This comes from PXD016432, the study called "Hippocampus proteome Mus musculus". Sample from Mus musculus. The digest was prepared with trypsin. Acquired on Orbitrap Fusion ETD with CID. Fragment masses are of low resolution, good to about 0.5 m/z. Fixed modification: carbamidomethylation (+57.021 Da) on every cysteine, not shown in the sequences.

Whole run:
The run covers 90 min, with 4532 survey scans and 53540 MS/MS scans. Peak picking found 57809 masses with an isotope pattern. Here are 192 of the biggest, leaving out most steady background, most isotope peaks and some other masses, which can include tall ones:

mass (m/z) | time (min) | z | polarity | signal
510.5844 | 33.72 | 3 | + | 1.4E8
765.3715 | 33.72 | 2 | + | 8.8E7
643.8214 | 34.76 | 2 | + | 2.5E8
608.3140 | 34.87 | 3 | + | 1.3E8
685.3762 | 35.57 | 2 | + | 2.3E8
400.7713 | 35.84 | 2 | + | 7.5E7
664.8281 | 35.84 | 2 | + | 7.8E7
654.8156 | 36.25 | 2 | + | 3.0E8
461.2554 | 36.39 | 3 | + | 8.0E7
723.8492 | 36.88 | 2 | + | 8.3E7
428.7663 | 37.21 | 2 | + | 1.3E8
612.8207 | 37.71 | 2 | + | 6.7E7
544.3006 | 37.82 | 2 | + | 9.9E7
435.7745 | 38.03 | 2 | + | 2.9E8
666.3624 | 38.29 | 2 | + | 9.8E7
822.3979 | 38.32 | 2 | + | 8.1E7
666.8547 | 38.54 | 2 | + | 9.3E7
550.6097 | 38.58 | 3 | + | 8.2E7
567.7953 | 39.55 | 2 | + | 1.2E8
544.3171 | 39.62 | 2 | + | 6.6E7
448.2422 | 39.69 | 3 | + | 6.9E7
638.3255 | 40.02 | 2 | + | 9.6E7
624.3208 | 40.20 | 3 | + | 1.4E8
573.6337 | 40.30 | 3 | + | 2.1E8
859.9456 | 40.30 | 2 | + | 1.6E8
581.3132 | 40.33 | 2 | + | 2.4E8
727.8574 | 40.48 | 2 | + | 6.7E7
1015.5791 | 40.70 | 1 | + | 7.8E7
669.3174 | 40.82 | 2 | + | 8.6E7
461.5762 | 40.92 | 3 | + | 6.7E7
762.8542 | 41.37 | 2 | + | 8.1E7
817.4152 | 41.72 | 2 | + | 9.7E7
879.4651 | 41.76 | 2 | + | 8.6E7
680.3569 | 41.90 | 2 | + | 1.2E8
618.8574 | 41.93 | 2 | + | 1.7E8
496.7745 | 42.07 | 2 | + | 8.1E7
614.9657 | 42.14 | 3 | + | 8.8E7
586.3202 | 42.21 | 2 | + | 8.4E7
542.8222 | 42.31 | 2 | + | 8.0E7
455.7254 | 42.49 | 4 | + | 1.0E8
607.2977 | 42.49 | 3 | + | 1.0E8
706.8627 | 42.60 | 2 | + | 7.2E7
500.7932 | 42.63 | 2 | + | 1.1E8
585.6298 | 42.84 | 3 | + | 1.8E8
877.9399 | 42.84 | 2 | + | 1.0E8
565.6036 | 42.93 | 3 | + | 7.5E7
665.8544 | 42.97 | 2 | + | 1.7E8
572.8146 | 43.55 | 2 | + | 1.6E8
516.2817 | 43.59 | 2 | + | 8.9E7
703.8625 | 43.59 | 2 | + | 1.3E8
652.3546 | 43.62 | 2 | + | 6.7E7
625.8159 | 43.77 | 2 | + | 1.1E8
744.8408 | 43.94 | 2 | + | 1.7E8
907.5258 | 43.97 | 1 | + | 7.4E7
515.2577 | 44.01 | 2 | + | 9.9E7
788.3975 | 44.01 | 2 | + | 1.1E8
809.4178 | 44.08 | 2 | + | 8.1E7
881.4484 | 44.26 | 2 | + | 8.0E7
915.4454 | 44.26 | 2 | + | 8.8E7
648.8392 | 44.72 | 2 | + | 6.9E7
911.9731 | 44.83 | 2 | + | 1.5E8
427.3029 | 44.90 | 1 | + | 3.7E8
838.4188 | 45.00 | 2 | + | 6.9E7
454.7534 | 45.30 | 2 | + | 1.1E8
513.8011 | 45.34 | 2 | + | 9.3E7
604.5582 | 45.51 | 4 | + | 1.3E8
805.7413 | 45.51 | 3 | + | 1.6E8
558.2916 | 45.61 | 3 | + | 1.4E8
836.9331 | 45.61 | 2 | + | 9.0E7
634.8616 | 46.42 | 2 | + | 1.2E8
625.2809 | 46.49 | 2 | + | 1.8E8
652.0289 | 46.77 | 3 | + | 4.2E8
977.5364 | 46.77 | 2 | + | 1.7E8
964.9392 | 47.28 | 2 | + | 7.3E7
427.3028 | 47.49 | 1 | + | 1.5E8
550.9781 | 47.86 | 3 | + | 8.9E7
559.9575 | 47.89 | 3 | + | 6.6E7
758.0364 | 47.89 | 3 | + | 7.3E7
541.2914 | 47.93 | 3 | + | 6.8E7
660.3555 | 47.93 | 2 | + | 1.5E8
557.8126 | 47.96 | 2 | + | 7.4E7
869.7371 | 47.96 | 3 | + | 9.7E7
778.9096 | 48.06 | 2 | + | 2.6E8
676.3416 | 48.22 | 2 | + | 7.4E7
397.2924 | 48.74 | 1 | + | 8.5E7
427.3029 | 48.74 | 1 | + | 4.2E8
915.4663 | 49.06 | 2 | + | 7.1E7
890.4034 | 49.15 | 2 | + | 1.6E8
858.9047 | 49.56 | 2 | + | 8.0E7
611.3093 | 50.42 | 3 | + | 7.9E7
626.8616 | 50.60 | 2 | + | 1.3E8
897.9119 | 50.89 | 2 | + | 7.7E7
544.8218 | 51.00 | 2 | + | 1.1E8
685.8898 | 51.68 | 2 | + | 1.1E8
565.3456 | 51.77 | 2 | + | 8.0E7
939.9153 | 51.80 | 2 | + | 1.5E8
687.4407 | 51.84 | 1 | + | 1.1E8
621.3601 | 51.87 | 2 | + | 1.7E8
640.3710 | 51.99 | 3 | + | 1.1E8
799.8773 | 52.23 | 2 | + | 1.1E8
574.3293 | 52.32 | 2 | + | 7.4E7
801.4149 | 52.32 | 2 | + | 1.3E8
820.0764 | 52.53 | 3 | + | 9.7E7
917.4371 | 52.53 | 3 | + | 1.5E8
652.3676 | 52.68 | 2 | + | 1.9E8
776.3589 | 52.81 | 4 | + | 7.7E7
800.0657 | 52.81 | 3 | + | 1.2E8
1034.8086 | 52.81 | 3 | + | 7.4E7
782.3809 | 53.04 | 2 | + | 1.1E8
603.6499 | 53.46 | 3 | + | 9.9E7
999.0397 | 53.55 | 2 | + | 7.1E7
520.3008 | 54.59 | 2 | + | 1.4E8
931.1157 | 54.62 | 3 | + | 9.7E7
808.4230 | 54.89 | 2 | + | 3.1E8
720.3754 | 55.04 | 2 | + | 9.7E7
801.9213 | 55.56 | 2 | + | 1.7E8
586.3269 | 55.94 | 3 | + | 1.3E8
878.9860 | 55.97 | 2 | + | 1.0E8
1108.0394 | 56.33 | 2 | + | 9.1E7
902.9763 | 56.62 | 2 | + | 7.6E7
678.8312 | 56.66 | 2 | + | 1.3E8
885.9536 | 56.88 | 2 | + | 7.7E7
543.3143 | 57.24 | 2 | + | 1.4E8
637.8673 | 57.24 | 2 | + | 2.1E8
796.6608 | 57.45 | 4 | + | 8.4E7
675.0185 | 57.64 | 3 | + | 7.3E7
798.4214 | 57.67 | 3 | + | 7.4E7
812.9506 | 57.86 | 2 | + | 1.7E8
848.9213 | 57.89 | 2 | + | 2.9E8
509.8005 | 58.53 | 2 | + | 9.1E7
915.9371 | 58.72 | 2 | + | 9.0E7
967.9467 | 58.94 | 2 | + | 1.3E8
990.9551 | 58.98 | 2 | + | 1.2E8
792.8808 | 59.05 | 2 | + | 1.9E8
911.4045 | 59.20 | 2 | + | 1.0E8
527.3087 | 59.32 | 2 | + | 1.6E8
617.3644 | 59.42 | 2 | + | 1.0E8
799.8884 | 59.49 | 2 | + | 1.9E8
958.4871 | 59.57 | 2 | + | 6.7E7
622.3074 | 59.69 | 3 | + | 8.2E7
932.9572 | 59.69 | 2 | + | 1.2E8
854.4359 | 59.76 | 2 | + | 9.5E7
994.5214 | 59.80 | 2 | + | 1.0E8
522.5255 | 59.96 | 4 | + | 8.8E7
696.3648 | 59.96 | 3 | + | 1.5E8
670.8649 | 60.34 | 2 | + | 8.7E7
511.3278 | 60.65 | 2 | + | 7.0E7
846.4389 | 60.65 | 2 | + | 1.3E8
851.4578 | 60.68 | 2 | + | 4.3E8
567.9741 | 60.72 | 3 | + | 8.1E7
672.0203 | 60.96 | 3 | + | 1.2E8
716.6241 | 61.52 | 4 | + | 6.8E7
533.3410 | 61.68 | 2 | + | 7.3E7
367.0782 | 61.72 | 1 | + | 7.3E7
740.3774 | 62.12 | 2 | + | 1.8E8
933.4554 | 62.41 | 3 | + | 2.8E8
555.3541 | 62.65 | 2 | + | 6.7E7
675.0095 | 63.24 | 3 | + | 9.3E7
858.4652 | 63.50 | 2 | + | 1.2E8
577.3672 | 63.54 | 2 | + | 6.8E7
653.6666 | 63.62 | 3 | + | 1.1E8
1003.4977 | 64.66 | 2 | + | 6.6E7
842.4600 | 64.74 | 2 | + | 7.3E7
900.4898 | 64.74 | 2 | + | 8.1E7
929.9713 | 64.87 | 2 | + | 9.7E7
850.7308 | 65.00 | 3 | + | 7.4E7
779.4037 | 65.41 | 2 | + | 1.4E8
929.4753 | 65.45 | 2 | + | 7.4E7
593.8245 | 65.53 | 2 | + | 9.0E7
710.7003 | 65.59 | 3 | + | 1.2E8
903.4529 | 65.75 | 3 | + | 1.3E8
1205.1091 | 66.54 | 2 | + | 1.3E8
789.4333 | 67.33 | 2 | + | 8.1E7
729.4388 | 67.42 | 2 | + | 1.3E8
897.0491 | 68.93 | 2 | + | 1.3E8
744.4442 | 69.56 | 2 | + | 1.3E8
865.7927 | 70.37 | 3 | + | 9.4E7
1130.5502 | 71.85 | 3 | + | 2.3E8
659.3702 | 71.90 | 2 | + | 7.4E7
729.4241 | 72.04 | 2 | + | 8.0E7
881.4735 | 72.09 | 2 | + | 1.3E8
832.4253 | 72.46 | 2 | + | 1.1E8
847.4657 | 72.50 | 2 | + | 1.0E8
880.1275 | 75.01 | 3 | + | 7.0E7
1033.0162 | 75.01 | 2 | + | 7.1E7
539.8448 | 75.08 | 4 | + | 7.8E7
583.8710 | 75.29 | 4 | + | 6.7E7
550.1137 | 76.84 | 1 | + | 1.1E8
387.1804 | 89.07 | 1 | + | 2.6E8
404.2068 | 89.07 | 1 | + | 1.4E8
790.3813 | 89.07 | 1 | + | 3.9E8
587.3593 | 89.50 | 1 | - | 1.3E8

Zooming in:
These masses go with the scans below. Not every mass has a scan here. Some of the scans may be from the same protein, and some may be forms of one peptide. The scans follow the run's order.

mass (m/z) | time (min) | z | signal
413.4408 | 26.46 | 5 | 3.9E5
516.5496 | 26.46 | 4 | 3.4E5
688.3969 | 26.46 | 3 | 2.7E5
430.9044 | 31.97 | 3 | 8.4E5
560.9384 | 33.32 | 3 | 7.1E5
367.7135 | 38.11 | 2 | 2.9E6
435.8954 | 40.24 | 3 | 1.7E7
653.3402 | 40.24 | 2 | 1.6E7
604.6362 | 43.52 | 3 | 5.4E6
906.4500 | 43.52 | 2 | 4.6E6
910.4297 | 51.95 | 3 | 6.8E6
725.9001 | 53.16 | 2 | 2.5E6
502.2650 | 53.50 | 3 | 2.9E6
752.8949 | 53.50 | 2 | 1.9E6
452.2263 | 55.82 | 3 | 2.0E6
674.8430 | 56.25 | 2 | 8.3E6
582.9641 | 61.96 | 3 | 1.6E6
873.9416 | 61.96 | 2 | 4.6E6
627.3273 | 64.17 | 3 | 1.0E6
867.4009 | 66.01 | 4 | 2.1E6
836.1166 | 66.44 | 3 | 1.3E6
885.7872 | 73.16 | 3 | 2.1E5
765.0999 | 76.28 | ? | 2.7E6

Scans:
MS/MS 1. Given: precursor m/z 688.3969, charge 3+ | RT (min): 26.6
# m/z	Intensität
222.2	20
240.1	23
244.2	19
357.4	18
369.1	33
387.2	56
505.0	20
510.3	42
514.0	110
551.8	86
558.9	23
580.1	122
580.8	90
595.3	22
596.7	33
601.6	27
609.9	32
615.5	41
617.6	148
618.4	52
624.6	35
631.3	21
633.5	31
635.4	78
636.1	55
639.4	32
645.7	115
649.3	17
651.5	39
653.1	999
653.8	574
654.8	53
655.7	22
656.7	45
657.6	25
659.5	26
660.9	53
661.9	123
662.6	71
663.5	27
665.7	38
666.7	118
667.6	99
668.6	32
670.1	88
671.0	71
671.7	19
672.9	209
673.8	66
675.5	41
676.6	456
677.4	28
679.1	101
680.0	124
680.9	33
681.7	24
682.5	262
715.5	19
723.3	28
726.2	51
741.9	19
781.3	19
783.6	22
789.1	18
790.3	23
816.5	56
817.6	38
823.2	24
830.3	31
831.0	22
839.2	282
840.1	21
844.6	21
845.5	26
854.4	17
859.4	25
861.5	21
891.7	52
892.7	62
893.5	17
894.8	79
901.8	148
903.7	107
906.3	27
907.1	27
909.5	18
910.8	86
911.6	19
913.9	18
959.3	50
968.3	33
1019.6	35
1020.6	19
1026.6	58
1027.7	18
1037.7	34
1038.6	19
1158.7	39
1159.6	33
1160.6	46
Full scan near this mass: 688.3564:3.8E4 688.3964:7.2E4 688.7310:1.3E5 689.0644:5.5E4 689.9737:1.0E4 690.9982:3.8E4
Peaks accounted for: y(7) at 816.5; y(9) at 1026.6; y(9)²⁺ at 514.0; y(12)²⁺ at 661.9; y(15)²⁺ at 839.2; y(16)²⁺ at 903.7; y(17)³⁺ at 645.7; b(3) at 387.2; b(9) at 1037.7; b(16)²⁺ at 910.8; y(12)-H2O²⁺ at 653.1; b(2)-H2O at 240.1; b(3)-H2O at 369.1; b(16)-H2O²⁺ at 901.8; precursor-H2O³⁺ at 682.5; y(7) 13C at 817.6; y(9) 13C at 1027.7; b(9) 13C at 1038.6
Best hit: EKEPEKPAKPLTTEKLPK (99%)

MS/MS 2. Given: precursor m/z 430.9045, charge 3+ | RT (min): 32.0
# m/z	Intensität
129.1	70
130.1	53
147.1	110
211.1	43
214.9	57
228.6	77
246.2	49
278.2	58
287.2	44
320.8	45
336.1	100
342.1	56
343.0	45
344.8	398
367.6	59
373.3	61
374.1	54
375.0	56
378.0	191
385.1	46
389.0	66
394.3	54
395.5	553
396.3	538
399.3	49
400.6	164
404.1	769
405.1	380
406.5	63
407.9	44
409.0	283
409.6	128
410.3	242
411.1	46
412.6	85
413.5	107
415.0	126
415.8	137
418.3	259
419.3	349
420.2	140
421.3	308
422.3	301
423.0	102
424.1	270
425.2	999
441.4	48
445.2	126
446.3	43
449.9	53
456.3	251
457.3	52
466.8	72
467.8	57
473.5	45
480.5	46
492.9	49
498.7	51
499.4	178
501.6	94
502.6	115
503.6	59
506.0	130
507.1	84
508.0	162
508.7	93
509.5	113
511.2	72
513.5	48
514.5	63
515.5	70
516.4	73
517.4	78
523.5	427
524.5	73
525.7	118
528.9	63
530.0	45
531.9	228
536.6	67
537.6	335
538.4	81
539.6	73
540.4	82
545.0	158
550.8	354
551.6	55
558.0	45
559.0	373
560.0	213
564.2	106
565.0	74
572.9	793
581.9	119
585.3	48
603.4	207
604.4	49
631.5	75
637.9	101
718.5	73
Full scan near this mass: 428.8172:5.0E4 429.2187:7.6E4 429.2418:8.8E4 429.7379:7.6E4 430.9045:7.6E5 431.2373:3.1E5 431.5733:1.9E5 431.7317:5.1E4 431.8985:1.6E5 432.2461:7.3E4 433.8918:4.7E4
Peaks accounted for: y(1) at 147.1; y(2) at 246.2; y(4) at 456.3; y(5) at 603.4; y(6) at 718.5; y(7)²⁺ at 424.1; b(3) at 445.2; b(5)²⁺ at 344.8; b(6)²⁺ at 418.3; b(8)²⁺ at 523.5; b(9)²⁺ at 572.9; precursor-H2O³⁺ at 425.2; b(3) 13C at 446.3; y(4) 13C at 457.3; y(5) 13C at 604.4
Best hit: CRKQDFPLVK (99%)

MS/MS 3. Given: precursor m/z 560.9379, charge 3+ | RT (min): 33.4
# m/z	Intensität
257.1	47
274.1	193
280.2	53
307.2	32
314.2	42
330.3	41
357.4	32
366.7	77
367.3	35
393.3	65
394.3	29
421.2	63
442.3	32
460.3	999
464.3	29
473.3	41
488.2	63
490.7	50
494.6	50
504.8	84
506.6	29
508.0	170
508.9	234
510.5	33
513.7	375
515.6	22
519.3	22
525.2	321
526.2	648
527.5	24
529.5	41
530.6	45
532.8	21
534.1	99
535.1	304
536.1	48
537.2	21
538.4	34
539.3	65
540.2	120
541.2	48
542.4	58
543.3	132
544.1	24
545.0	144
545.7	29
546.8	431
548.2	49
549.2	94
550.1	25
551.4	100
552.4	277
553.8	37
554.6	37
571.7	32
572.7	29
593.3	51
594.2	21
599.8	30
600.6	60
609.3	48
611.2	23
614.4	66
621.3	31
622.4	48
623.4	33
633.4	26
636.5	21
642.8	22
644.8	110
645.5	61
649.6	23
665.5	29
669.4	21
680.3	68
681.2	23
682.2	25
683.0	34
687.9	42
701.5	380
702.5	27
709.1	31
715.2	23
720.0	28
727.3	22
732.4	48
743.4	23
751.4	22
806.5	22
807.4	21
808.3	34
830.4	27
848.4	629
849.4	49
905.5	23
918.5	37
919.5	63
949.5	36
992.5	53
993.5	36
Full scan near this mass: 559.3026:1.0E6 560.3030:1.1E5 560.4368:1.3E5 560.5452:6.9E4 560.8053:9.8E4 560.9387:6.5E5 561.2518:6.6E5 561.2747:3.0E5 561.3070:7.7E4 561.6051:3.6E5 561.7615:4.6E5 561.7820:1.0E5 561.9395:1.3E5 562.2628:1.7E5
Peaks accounted for: y(2) at 307.2; y(6) at 732.4; y(10)²⁺ at 545.0; y(12)²⁺ at 644.8; y(13)²⁺ at 701.5; y(14)³⁺ at 513.7; b(2) at 280.2; b(3) at 393.3; b(4) at 464.3; b(5) at 593.3; b(9) at 949.5; y(14)-H2O³⁺ or y(14)-NH3³⁺ at 508.0; b(5) 13C at 594.2
Best hit: (+43.01)-VHLAEPSGDPAKECK (75%) or other (25%)

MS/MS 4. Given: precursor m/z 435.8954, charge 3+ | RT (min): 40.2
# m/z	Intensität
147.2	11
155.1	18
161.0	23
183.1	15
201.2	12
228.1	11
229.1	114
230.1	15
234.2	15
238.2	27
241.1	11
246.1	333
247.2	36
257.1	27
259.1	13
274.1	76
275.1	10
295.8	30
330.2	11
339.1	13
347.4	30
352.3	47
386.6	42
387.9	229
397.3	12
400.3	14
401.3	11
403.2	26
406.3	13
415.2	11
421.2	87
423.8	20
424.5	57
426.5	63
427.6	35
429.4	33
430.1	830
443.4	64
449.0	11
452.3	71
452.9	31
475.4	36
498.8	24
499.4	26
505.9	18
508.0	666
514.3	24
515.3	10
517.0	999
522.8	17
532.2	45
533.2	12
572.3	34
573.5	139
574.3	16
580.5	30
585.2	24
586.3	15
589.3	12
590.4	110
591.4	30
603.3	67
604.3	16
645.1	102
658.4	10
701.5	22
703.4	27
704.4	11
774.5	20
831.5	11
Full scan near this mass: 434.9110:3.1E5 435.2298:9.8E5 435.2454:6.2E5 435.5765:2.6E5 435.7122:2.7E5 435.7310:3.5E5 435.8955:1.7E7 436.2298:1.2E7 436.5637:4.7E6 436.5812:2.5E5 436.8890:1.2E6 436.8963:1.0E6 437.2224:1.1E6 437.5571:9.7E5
Peaks accounted for: y(3) at 347.4; y(4) at 475.4; y(4)²⁺ at 238.2; y(5) at 590.4; y(5)²⁺ at 295.8; y(6) at 703.4; y(6)²⁺ at 352.3; y(7) at 774.5; y(7)²⁺ at 387.9; y(8)²⁺ at 452.3; y(9)²⁺ at 517.0; y(10)²⁺ at 573.5; b(2) at 274.1; b(3) at 403.2; b(4) at 532.2; b(5) at 603.3; b(10)²⁺ at 580.5; y(9)-H2O²⁺ at 508.0; b(5)-H2O at 585.2; a(2) at 246.1; y(6)-H2O³⁺ or y(4)-H2O²⁺ at 229.1; precursor-H2O³⁺ at 430.1; b(4) 13C at 533.2; y(5) 13C at 591.4; b(5) 13C at 604.3; y(6) 13C at 704.4
Best hit: CIEEAIDKLSK (99%)

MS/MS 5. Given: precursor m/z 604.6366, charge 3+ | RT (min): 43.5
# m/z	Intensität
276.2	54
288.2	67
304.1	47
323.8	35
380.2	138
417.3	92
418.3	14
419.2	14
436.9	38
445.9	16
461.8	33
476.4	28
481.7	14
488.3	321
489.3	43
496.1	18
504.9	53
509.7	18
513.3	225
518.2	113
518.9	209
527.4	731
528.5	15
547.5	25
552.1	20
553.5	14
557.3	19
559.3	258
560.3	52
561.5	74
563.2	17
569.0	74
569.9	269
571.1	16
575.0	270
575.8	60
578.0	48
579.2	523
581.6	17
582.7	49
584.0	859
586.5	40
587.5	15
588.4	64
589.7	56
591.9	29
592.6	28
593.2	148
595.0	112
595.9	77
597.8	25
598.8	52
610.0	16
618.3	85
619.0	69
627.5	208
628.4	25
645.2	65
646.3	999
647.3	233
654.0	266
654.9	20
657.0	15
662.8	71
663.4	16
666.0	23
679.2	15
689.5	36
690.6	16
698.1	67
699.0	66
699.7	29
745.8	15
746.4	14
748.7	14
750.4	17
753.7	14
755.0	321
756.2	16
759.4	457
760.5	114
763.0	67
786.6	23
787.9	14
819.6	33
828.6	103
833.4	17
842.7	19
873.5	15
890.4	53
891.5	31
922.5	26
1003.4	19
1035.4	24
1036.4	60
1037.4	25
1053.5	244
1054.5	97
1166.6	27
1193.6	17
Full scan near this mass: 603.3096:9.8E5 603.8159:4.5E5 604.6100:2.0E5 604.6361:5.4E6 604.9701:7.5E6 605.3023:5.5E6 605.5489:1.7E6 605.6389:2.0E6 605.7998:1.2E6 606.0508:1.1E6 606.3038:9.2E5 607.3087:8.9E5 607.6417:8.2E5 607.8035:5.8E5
Peaks accounted for: y(5) at 646.3; b(10) at 1166.6; b(10)²⁺ at 584.0; b(14)²⁺ at 819.6; y(9)-H2O²⁺ at 559.3; b(10)-H2O²⁺ at 575.0; y(5) 13C at 647.3
Best hit: STLDFIRFEGEVENR (25%) or other (75%)

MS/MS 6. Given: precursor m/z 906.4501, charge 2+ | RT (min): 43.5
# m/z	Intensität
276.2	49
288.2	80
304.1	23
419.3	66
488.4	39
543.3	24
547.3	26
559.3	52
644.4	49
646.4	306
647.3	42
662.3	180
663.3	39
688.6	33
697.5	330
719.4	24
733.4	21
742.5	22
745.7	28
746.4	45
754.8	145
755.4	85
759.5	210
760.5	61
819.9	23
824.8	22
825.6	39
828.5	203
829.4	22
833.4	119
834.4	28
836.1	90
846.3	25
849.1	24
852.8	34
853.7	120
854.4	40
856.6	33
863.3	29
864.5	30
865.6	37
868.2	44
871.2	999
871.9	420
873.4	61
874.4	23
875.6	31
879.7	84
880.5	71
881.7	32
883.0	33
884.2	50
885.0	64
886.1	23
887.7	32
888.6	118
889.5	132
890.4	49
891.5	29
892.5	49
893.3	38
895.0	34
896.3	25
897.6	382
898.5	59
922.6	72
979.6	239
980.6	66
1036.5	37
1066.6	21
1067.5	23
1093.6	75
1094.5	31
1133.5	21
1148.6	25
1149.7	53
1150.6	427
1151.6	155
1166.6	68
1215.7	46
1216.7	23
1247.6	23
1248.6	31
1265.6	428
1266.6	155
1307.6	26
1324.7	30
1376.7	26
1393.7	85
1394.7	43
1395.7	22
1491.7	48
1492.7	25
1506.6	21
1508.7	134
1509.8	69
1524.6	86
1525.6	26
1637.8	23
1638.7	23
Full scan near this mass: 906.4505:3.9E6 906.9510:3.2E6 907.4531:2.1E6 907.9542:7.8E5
Peaks accounted for: y(5) at 646.4; y(8) at 979.6; y(10) at 1248.6; b(7) at 833.4; b(10) at 1166.6; b(14) at 1637.8; b(10)-H2O at 1148.6; b(10)-NH3 at 1149.7; b(12)-H2O at 1376.7; precursor-H2O²⁺ at 897.6; y(5) 13C at 647.3; b(7) 13C at 834.4; b(14) 13C at 1638.7
Best hit: STLDFIRFEGEVENR (85%) or STDLFIRFEGEVENR (10%)
The order of two neighbouring residues is in doubt.

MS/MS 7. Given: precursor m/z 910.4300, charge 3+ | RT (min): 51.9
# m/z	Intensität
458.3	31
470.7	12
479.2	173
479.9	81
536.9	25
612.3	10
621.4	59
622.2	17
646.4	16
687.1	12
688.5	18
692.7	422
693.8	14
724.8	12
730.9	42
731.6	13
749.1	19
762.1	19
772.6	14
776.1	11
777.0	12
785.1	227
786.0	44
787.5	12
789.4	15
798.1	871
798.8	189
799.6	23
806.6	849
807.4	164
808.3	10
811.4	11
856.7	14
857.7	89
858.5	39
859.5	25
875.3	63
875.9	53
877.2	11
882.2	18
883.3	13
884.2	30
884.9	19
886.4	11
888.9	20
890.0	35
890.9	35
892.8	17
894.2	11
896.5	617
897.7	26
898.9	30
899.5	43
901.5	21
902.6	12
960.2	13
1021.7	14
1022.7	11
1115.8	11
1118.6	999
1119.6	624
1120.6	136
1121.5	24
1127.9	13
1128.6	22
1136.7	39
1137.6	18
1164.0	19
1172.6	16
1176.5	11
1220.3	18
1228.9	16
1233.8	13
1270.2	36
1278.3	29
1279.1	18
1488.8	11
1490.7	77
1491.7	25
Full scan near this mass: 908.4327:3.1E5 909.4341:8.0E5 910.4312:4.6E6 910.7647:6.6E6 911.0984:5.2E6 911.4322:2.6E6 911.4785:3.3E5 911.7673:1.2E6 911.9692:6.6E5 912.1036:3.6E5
Peaks accounted for: y(4) at 458.3; y(10) at 1118.6; y(18)³⁺ at 692.7; y(19)³⁺ at 730.9; b(13)²⁺ at 806.6; b(19)²⁺ at 1136.7; b(22)²⁺ at 1278.3; y(13)-NH3 at 1490.7; y(10) 13C at 1119.6; y(13)-NH3 13C at 1491.7
Best hit: (+43.01)-GYFEDRRPSANCDPYAVTEAIVR (70%) or other (30%)

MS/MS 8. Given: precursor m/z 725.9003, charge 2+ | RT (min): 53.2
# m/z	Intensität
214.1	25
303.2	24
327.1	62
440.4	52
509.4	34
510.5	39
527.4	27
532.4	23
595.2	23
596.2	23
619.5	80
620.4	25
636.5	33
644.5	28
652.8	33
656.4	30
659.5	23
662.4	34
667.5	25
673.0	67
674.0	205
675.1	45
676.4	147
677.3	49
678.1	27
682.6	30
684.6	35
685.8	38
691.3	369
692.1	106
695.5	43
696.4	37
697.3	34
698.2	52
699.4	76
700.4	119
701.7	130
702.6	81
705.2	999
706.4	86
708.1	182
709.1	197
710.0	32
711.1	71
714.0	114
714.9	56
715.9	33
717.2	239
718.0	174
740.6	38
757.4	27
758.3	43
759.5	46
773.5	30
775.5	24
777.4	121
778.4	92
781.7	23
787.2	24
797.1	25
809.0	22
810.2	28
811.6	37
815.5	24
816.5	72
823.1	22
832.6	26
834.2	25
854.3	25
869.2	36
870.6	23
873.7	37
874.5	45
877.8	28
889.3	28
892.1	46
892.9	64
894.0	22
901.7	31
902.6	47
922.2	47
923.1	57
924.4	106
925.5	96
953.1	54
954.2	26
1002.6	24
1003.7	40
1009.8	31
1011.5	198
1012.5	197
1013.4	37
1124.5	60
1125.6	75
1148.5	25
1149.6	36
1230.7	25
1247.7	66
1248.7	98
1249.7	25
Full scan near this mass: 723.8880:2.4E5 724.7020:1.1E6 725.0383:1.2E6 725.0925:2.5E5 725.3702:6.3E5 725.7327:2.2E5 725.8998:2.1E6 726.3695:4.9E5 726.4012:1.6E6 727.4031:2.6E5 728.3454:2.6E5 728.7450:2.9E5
Peaks accounted for: y(3) at 303.2; y(5) at 532.4; y(7) at 676.4; y(8) at 777.4; y(9) at 924.4; y(10) at 1011.5; y(11) at 1124.5; b(2) at 214.1; b(3) at 327.1; b(4) at 440.4; b(5) at 527.4; b(7) at 775.5; b(8) at 832.6; b(11) at 1148.5; b(12) at 1247.7; b(5)-H2O at 509.4; b(6)-H2O at 656.4; b(7)-H2O at 757.4; b(8)-NH3 at 815.5; b(12)-NH3 at 1230.7; precursor-H2O²⁺ at 717.2; y(7) 13C at 677.3
Best hit: VNLLSFTGSTQVGK (99%)

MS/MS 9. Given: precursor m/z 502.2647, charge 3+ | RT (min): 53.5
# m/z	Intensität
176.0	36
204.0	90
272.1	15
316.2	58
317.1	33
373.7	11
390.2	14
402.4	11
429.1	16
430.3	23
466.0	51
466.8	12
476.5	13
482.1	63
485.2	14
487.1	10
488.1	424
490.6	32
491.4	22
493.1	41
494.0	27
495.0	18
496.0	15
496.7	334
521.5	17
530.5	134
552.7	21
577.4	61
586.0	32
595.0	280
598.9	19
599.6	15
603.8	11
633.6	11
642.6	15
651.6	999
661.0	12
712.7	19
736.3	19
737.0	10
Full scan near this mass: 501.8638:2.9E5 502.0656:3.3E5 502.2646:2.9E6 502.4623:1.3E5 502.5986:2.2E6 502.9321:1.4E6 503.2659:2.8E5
Peaks accounted for: y(5)²⁺ at 316.2; y(7)²⁺ at 430.3; y(8)²⁺ at 466.0; y(9)²⁺ at 530.5; y(10)²⁺ at 595.0; y(11)²⁺ at 651.6; b(1) at 204.0; y(10)-H2O²⁺ at 586.0; a(1) at 176.0; precursor-H2O³⁺ at 496.7
Best hit: (+43.01)-CIEEAIDKLSKR (90%)

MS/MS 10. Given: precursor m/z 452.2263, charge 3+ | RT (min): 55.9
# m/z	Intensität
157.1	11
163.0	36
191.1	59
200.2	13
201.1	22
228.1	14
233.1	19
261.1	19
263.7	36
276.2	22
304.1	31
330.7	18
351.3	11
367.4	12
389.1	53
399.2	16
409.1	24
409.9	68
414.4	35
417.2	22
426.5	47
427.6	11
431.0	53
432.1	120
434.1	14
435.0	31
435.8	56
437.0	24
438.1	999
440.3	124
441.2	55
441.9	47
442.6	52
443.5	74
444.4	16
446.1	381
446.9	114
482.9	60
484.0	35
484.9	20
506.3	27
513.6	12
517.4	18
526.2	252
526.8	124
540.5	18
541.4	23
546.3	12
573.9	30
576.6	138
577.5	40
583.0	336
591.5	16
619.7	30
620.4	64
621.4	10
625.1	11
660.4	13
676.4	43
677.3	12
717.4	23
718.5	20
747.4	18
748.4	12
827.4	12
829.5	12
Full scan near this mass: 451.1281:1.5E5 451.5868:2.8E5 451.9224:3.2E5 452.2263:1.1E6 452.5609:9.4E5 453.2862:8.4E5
Peaks accounted for: y(6)²⁺ at 414.4; y(7)²⁺ at 482.9; y(9)²⁺ at 583.0; b(1) at 191.1; b(2) at 304.1; a(1) at 163.0; y(4) or y(8)²⁺ at 526.2; precursor-H2O³⁺ at 446.1
Best hit: (+43.01)-FLSHWDHITR (85%) or other (15%)

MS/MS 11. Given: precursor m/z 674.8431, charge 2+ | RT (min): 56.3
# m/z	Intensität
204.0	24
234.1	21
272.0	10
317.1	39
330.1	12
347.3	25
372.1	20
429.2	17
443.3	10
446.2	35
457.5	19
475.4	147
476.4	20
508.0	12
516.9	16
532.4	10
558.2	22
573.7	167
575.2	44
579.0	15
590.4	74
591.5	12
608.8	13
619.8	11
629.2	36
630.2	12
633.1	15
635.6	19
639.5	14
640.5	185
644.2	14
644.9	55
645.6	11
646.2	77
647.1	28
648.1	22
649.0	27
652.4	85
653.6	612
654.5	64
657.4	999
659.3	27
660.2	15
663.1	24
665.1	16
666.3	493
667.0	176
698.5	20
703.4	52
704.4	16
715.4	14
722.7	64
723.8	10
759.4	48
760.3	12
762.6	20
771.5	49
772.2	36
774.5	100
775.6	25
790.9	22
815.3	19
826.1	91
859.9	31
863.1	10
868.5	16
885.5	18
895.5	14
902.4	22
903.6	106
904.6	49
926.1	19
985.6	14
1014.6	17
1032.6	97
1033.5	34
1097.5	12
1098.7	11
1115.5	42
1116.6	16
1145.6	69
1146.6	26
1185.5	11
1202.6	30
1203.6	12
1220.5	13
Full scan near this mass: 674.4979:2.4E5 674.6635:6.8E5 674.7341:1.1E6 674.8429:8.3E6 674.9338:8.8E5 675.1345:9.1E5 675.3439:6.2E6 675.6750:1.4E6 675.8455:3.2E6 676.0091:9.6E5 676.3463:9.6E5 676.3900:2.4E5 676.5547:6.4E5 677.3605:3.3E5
Against scan 4, this peptide measures about 43.01 Da heavier. The peaks in common include scan 4's y(3), y(4), y(5), y(6), y(7) and y(10)²⁺. Shifted by that mass: scan 4's b(2) to 317.1, b(3) to 446.2, b(4) to 575.2, b(5) to 646.2.
Peaks accounted for: y(2) at 234.1; y(3) at 347.3; y(4) at 475.4; y(5) at 590.4; y(6) at 703.4; y(7) at 774.5; y(8) at 903.6; y(9) at 1032.6; y(10) at 1145.6; y(10)²⁺ at 573.7; b(1) at 204.0; b(2) at 317.1; b(3) at 446.2; b(4) at 575.2; b(5) at 646.2; b(6) at 759.4; b(9) at 1115.5; b(10) at 1202.6; b(5)-NH3 at 629.2; precursor-H2O²⁺ at 666.3; y(4) 13C at 476.4; y(5) 13C at 591.5; b(5)-NH3 13C at 630.2; b(5) 13C at 647.1; y(6) 13C at 704.4; b(6) 13C at 760.3; y(7) 13C at 775.6; y(8) 13C at 904.6; y(9) 13C at 1033.5; b(9) 13C at 1116.6; y(10) 13C at 1146.6; b(10) 13C at 1203.6
Best hit: (+43.01)-CIEEAIDKLSK (90%)

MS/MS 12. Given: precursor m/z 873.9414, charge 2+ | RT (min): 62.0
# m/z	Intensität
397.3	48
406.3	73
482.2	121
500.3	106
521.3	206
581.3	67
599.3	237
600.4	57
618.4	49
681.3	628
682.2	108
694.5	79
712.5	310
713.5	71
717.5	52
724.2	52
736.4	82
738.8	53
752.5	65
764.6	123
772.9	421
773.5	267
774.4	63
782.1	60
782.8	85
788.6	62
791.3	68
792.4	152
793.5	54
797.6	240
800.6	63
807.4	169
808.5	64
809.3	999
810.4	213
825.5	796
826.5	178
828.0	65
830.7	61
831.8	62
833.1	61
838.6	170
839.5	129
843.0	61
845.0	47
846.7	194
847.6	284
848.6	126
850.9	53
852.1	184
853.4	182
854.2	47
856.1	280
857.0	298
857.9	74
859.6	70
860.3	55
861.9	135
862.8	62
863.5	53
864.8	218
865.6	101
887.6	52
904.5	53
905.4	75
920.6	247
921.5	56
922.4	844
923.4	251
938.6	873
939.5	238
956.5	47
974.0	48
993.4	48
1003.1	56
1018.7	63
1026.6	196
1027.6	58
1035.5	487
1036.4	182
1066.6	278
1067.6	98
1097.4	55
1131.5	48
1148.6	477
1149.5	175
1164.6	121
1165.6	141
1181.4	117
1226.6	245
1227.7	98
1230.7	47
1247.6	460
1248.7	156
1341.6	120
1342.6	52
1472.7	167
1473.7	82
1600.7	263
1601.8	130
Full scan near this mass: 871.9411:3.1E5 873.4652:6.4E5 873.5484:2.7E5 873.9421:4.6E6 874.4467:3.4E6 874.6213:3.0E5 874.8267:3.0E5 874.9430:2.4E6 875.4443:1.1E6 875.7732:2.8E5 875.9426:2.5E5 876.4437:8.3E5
Peaks accounted for: y(3) at 406.3; y(4) at 521.3; y(5) at 681.3; y(6) at 809.3; y(7) at 922.4; y(8) at 1035.5; y(9) at 1148.6; y(10) at 1247.6; y(13)²⁺ at 772.9; b(5) at 500.3; b(6) at 599.3; b(7) at 712.5; b(8) at 825.5; b(9) at 938.6; b(10) at 1066.6; b(11) at 1226.6; b(12) at 1341.6; b(13) at 1472.7; b(14) at 1600.7; y(6)-H2O at 791.3; y(6)-NH3 at 792.4; y(7)-H2O at 904.5; y(7)-NH3 at 905.4; y(9)-NH3 at 1131.5; y(10)-NH3 at 1230.7; b(5)-H2O at 482.2; b(6)-H2O at 581.3; b(7)-H2O at 694.5; b(8)-H2O at 807.4; b(9)-H2O at 920.6; precursor-H2O²⁺ at 864.8; b(6) 13C at 600.4; y(5) 13C at 682.2; b(7) 13C at 713.5; y(6)-NH3 13C at 793.5; b(8)-H2O 13C at 808.5; y(6) 13C at 810.4; b(8) 13C at 826.5; b(9)-H2O 13C at 921.5; y(7) 13C at 923.4; b(9) 13C at 939.5; y(8) 13C at 1036.4; b(10) 13C at 1067.6; y(9) 13C at 1149.5; b(11) 13C at 1227.7; y(10) 13C at 1248.7; b(12) 13C at 1342.6; b(13) 13C at 1473.7; b(14) 13C at 1601.8
Best hit: SDPSIVLLLQCDMQK (99%)

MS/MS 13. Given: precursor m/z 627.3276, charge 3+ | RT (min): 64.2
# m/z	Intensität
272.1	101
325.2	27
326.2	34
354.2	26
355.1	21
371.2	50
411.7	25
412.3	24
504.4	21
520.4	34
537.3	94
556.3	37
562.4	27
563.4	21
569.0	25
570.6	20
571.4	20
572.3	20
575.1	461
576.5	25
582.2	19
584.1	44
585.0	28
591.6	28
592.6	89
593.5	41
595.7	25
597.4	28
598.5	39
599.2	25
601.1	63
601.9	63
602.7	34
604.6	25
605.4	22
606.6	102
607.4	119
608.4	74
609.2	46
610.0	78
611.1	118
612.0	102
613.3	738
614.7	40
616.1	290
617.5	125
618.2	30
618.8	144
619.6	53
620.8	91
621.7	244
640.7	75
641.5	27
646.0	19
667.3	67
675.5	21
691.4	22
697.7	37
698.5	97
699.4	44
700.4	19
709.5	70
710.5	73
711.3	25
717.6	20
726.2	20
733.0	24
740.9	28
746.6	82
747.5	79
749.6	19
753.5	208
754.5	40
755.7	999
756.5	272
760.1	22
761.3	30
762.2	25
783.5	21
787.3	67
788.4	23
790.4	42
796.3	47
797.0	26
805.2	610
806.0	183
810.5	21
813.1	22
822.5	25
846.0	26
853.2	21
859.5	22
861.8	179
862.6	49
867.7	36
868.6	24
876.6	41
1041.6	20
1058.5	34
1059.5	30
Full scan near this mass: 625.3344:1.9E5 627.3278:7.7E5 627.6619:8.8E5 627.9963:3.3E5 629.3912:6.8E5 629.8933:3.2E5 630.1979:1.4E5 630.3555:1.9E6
Peaks accounted for: y(7) at 822.5; y(13)²⁺ at 755.7; y(14)²⁺ at 805.2; y(14)³⁺ at 537.3; y(15)²⁺ at 861.8; b(2) at 272.1; b(3) at 371.2; b(9) at 1058.5; y(13)-H2O²⁺ at 746.6; y(15)³⁺ or y(10)-H2O²⁺ at 575.1; precursor-H2O³⁺ at 621.7
Best hit: (+43.01)-DLVDDLKSELTGKFEK (80%) or other (20%)

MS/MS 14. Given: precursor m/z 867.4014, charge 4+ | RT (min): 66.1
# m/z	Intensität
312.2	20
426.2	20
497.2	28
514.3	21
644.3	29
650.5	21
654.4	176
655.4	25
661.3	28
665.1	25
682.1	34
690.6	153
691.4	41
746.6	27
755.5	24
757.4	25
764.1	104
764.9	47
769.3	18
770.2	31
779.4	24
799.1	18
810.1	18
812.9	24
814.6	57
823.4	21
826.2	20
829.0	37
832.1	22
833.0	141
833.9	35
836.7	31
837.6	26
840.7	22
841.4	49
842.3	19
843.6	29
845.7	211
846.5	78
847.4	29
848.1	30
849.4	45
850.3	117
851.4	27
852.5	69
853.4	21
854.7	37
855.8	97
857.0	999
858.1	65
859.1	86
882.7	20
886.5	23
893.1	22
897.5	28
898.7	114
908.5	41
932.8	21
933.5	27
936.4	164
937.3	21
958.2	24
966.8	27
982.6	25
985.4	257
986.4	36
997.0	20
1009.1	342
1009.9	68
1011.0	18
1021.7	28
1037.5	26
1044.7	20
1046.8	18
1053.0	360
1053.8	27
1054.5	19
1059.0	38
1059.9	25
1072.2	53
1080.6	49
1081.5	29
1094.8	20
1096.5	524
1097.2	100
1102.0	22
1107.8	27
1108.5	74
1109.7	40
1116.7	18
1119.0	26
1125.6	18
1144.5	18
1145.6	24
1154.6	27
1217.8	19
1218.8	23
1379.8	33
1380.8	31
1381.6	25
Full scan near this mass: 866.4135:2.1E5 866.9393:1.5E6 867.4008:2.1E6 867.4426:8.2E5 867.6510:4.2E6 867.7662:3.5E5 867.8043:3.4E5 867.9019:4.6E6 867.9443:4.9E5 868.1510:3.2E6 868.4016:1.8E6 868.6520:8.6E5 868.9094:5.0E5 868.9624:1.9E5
Peaks accounted for: y(5) at 650.5; y(6) at 779.4; y(7) at 908.5; y(8) at 1037.5; y(9) at 1108.5; y(11)²⁺ at 654.4; y(14)²⁺ at 833.0; y(15)²⁺ at 897.5; y(22)³⁺ at 855.8; y(23)³⁺ at 898.7; y(24)³⁺ at 936.4; y(25)³⁺ at 985.4; y(26)³⁺ at 1009.1; y(28)³⁺ at 1096.5; b(4) at 514.3; b(5) at 661.3; b(18)²⁺ at 1080.6; y(20)-H2O³⁺ or y(20)-NH3³⁺ at 764.1; y(9) 13C at 1109.7
Best hit: (+43.01)-HMMAFIEQEANEKAEEIDAKAEEEFNIEK (85%) or other (15%)

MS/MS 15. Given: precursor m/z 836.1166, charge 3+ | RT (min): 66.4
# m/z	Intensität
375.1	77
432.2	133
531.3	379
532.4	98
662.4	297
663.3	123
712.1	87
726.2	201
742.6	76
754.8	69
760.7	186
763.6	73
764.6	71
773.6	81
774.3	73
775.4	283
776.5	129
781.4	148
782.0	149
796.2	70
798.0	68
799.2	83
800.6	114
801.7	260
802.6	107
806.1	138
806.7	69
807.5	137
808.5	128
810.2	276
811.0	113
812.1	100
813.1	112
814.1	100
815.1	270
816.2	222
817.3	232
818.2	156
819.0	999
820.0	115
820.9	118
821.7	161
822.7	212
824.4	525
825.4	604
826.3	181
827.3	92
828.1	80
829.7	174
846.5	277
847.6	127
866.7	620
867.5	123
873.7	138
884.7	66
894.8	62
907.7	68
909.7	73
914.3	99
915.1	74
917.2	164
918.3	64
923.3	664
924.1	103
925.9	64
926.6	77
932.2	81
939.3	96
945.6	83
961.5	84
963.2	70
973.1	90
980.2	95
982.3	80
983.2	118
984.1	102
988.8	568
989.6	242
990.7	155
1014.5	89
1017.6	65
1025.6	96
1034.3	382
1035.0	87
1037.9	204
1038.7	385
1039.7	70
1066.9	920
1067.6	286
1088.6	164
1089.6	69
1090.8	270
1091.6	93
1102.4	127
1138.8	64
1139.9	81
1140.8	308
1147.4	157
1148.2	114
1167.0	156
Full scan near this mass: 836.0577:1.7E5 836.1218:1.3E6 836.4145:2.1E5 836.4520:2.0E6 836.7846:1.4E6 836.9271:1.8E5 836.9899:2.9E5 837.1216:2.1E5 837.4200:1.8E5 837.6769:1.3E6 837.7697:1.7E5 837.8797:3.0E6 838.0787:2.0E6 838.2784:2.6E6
Peaks accounted for: y(3) at 432.2; y(4) at 531.3; y(5) at 662.4; y(7) at 846.5; y(8) at 945.6; y(17)²⁺ at 917.2; y(19)²⁺ at 1034.3; y(20)²⁺ at 1090.8; y(21)²⁺ at 1147.4; b(15)²⁺ at 781.4; b(18)²⁺ at 923.3; b(19)²⁺ at 988.8; b(21)²⁺ at 1102.4; y(6) or b(7) at 775.4; y(16)²⁺ or b(17)²⁺ at 866.7; y(4) 13C at 532.4; y(5) 13C at 663.3; y(7) 13C at 847.6
Best hit: VNLLSFTGSTQVGKEVALMVQER (99%)

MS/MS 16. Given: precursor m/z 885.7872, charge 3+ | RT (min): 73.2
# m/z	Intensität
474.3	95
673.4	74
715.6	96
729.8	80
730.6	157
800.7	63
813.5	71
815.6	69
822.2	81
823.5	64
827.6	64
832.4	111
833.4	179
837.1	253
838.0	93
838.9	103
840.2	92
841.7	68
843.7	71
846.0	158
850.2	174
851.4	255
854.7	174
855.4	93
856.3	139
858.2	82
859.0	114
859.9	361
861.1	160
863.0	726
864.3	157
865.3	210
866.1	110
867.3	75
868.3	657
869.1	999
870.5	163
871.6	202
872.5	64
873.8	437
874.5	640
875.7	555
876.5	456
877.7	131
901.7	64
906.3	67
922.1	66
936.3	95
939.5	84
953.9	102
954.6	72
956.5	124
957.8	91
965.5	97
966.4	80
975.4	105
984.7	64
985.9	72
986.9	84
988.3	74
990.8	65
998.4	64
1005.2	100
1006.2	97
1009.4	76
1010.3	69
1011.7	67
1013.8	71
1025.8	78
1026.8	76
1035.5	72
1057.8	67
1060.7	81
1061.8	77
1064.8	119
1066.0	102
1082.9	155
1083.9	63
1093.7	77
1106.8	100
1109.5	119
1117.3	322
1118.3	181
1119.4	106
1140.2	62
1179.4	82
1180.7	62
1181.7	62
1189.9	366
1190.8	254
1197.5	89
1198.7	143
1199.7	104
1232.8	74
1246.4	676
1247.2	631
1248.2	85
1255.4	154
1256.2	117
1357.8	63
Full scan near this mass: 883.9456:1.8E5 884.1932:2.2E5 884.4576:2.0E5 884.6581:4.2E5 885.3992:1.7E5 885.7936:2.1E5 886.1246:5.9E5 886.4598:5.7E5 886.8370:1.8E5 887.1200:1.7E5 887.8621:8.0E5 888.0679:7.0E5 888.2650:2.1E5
Peaks accounted for: y(7) at 939.5; y(9) at 1197.5; y(14)²⁺ at 854.7; b(12)²⁺ at 673.4; b(13)²⁺ at 729.8; b(15)²⁺ at 859.0; b(18)²⁺ at 1060.7; b(19)²⁺ at 1117.3; b(20)²⁺ at 1198.7; b(21)²⁺ at 1255.4; y(9)-NH3 at 1180.7; b(21)-H2O²⁺ at 1246.4
Best hit: (+43.01)-GFLKDCPSGILNLEEFQQLYIK (90%)

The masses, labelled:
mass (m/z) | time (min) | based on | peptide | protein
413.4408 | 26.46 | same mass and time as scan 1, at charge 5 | EKEPEKPAKPLTTEKLPK | Smap1
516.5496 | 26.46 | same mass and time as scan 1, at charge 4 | EKEPEKPAKPLTTEKLPK | Smap1
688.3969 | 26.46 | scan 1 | EKEPEKPAKPLTTEKLPK | Smap1
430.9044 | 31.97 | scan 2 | CRKQDFPLVK | Atp6v1e1
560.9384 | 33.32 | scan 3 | (+43.01)-VHLAEPSGDPAKECK (uncertain) | Phpt1, if the peptide is right
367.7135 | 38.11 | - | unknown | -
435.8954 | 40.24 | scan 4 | CIEEAIDKLSK | Glul
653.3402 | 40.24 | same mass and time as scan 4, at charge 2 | CIEEAIDKLSK | Glul
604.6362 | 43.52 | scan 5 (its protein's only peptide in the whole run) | STLDFIRFEGEVENR (only a guess) | Akap17a, if the peptide is right (rests on one peptide)
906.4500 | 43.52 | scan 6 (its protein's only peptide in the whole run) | STLDFIRFEGEVENR | Akap17a (rests on one peptide)
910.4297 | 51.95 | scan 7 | (+43.01)-GYFEDRRPSANCDPYAVTEAIVR (uncertain) | Glul, if the peptide is right
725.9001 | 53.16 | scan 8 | VNLLSFTGSTQVGK | Aldh7a1
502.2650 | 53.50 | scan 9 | (+43.01)-CIEEAIDKLSKR | Glul
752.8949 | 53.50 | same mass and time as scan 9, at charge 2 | (+43.01)-CIEEAIDKLSKR | Glul
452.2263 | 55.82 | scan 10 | (+43.01)-FLSHWDHITR | Echs1
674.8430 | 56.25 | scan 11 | (+43.01)-CIEEAIDKLSK | Glul
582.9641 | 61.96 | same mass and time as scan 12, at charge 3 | SDPSIVLLLQCDMQK | Hpcal4
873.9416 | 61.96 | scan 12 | SDPSIVLLLQCDMQK | Hpcal4
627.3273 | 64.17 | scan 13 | (+43.01)-DLVDDLKSELTGKFEK (uncertain) | Anxa5, if the peptide is right
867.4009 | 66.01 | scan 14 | (+43.01)-HMMAFIEQEANEKAEEIDAKAEEEFNIEK | Atp6v1e1 (or a close relative)
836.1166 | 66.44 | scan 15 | VNLLSFTGSTQVGKEVALMVQER | Aldh7a1
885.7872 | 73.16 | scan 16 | (+43.01)-GFLKDCPSGILNLEEFQQLYIK | Hpcal4
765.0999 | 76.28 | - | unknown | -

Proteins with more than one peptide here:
- Scans 2 and 14: 2 peptides of V-type proton ATPase subunit E 1 (Atp6v1e1, P50518). These scans cover residues 14-42 and 136-145 of its 226 residues. 1 of the peptides could also come from a close relative.
- Scans 4, 9 and 11: 2 peptides of Glutamine synthetase (Glul, P15105). These scans cover residues 269-280 of its 373 residues. Scan 7 may belong here too.
- Scans 8 and 15: 2 peptides of Alpha-aminoadipic semialdehyde dehydrogenase (Aldh7a1, Q9DBF1). These scans cover residues 267-289 of its 539 residues.
- Scans 12 and 16: 2 peptides of Hippocalcin-like protein 4 (Hpcal4, Q8BGZ1). These scans cover residues 33-54 and 177-191 of its 191 residues.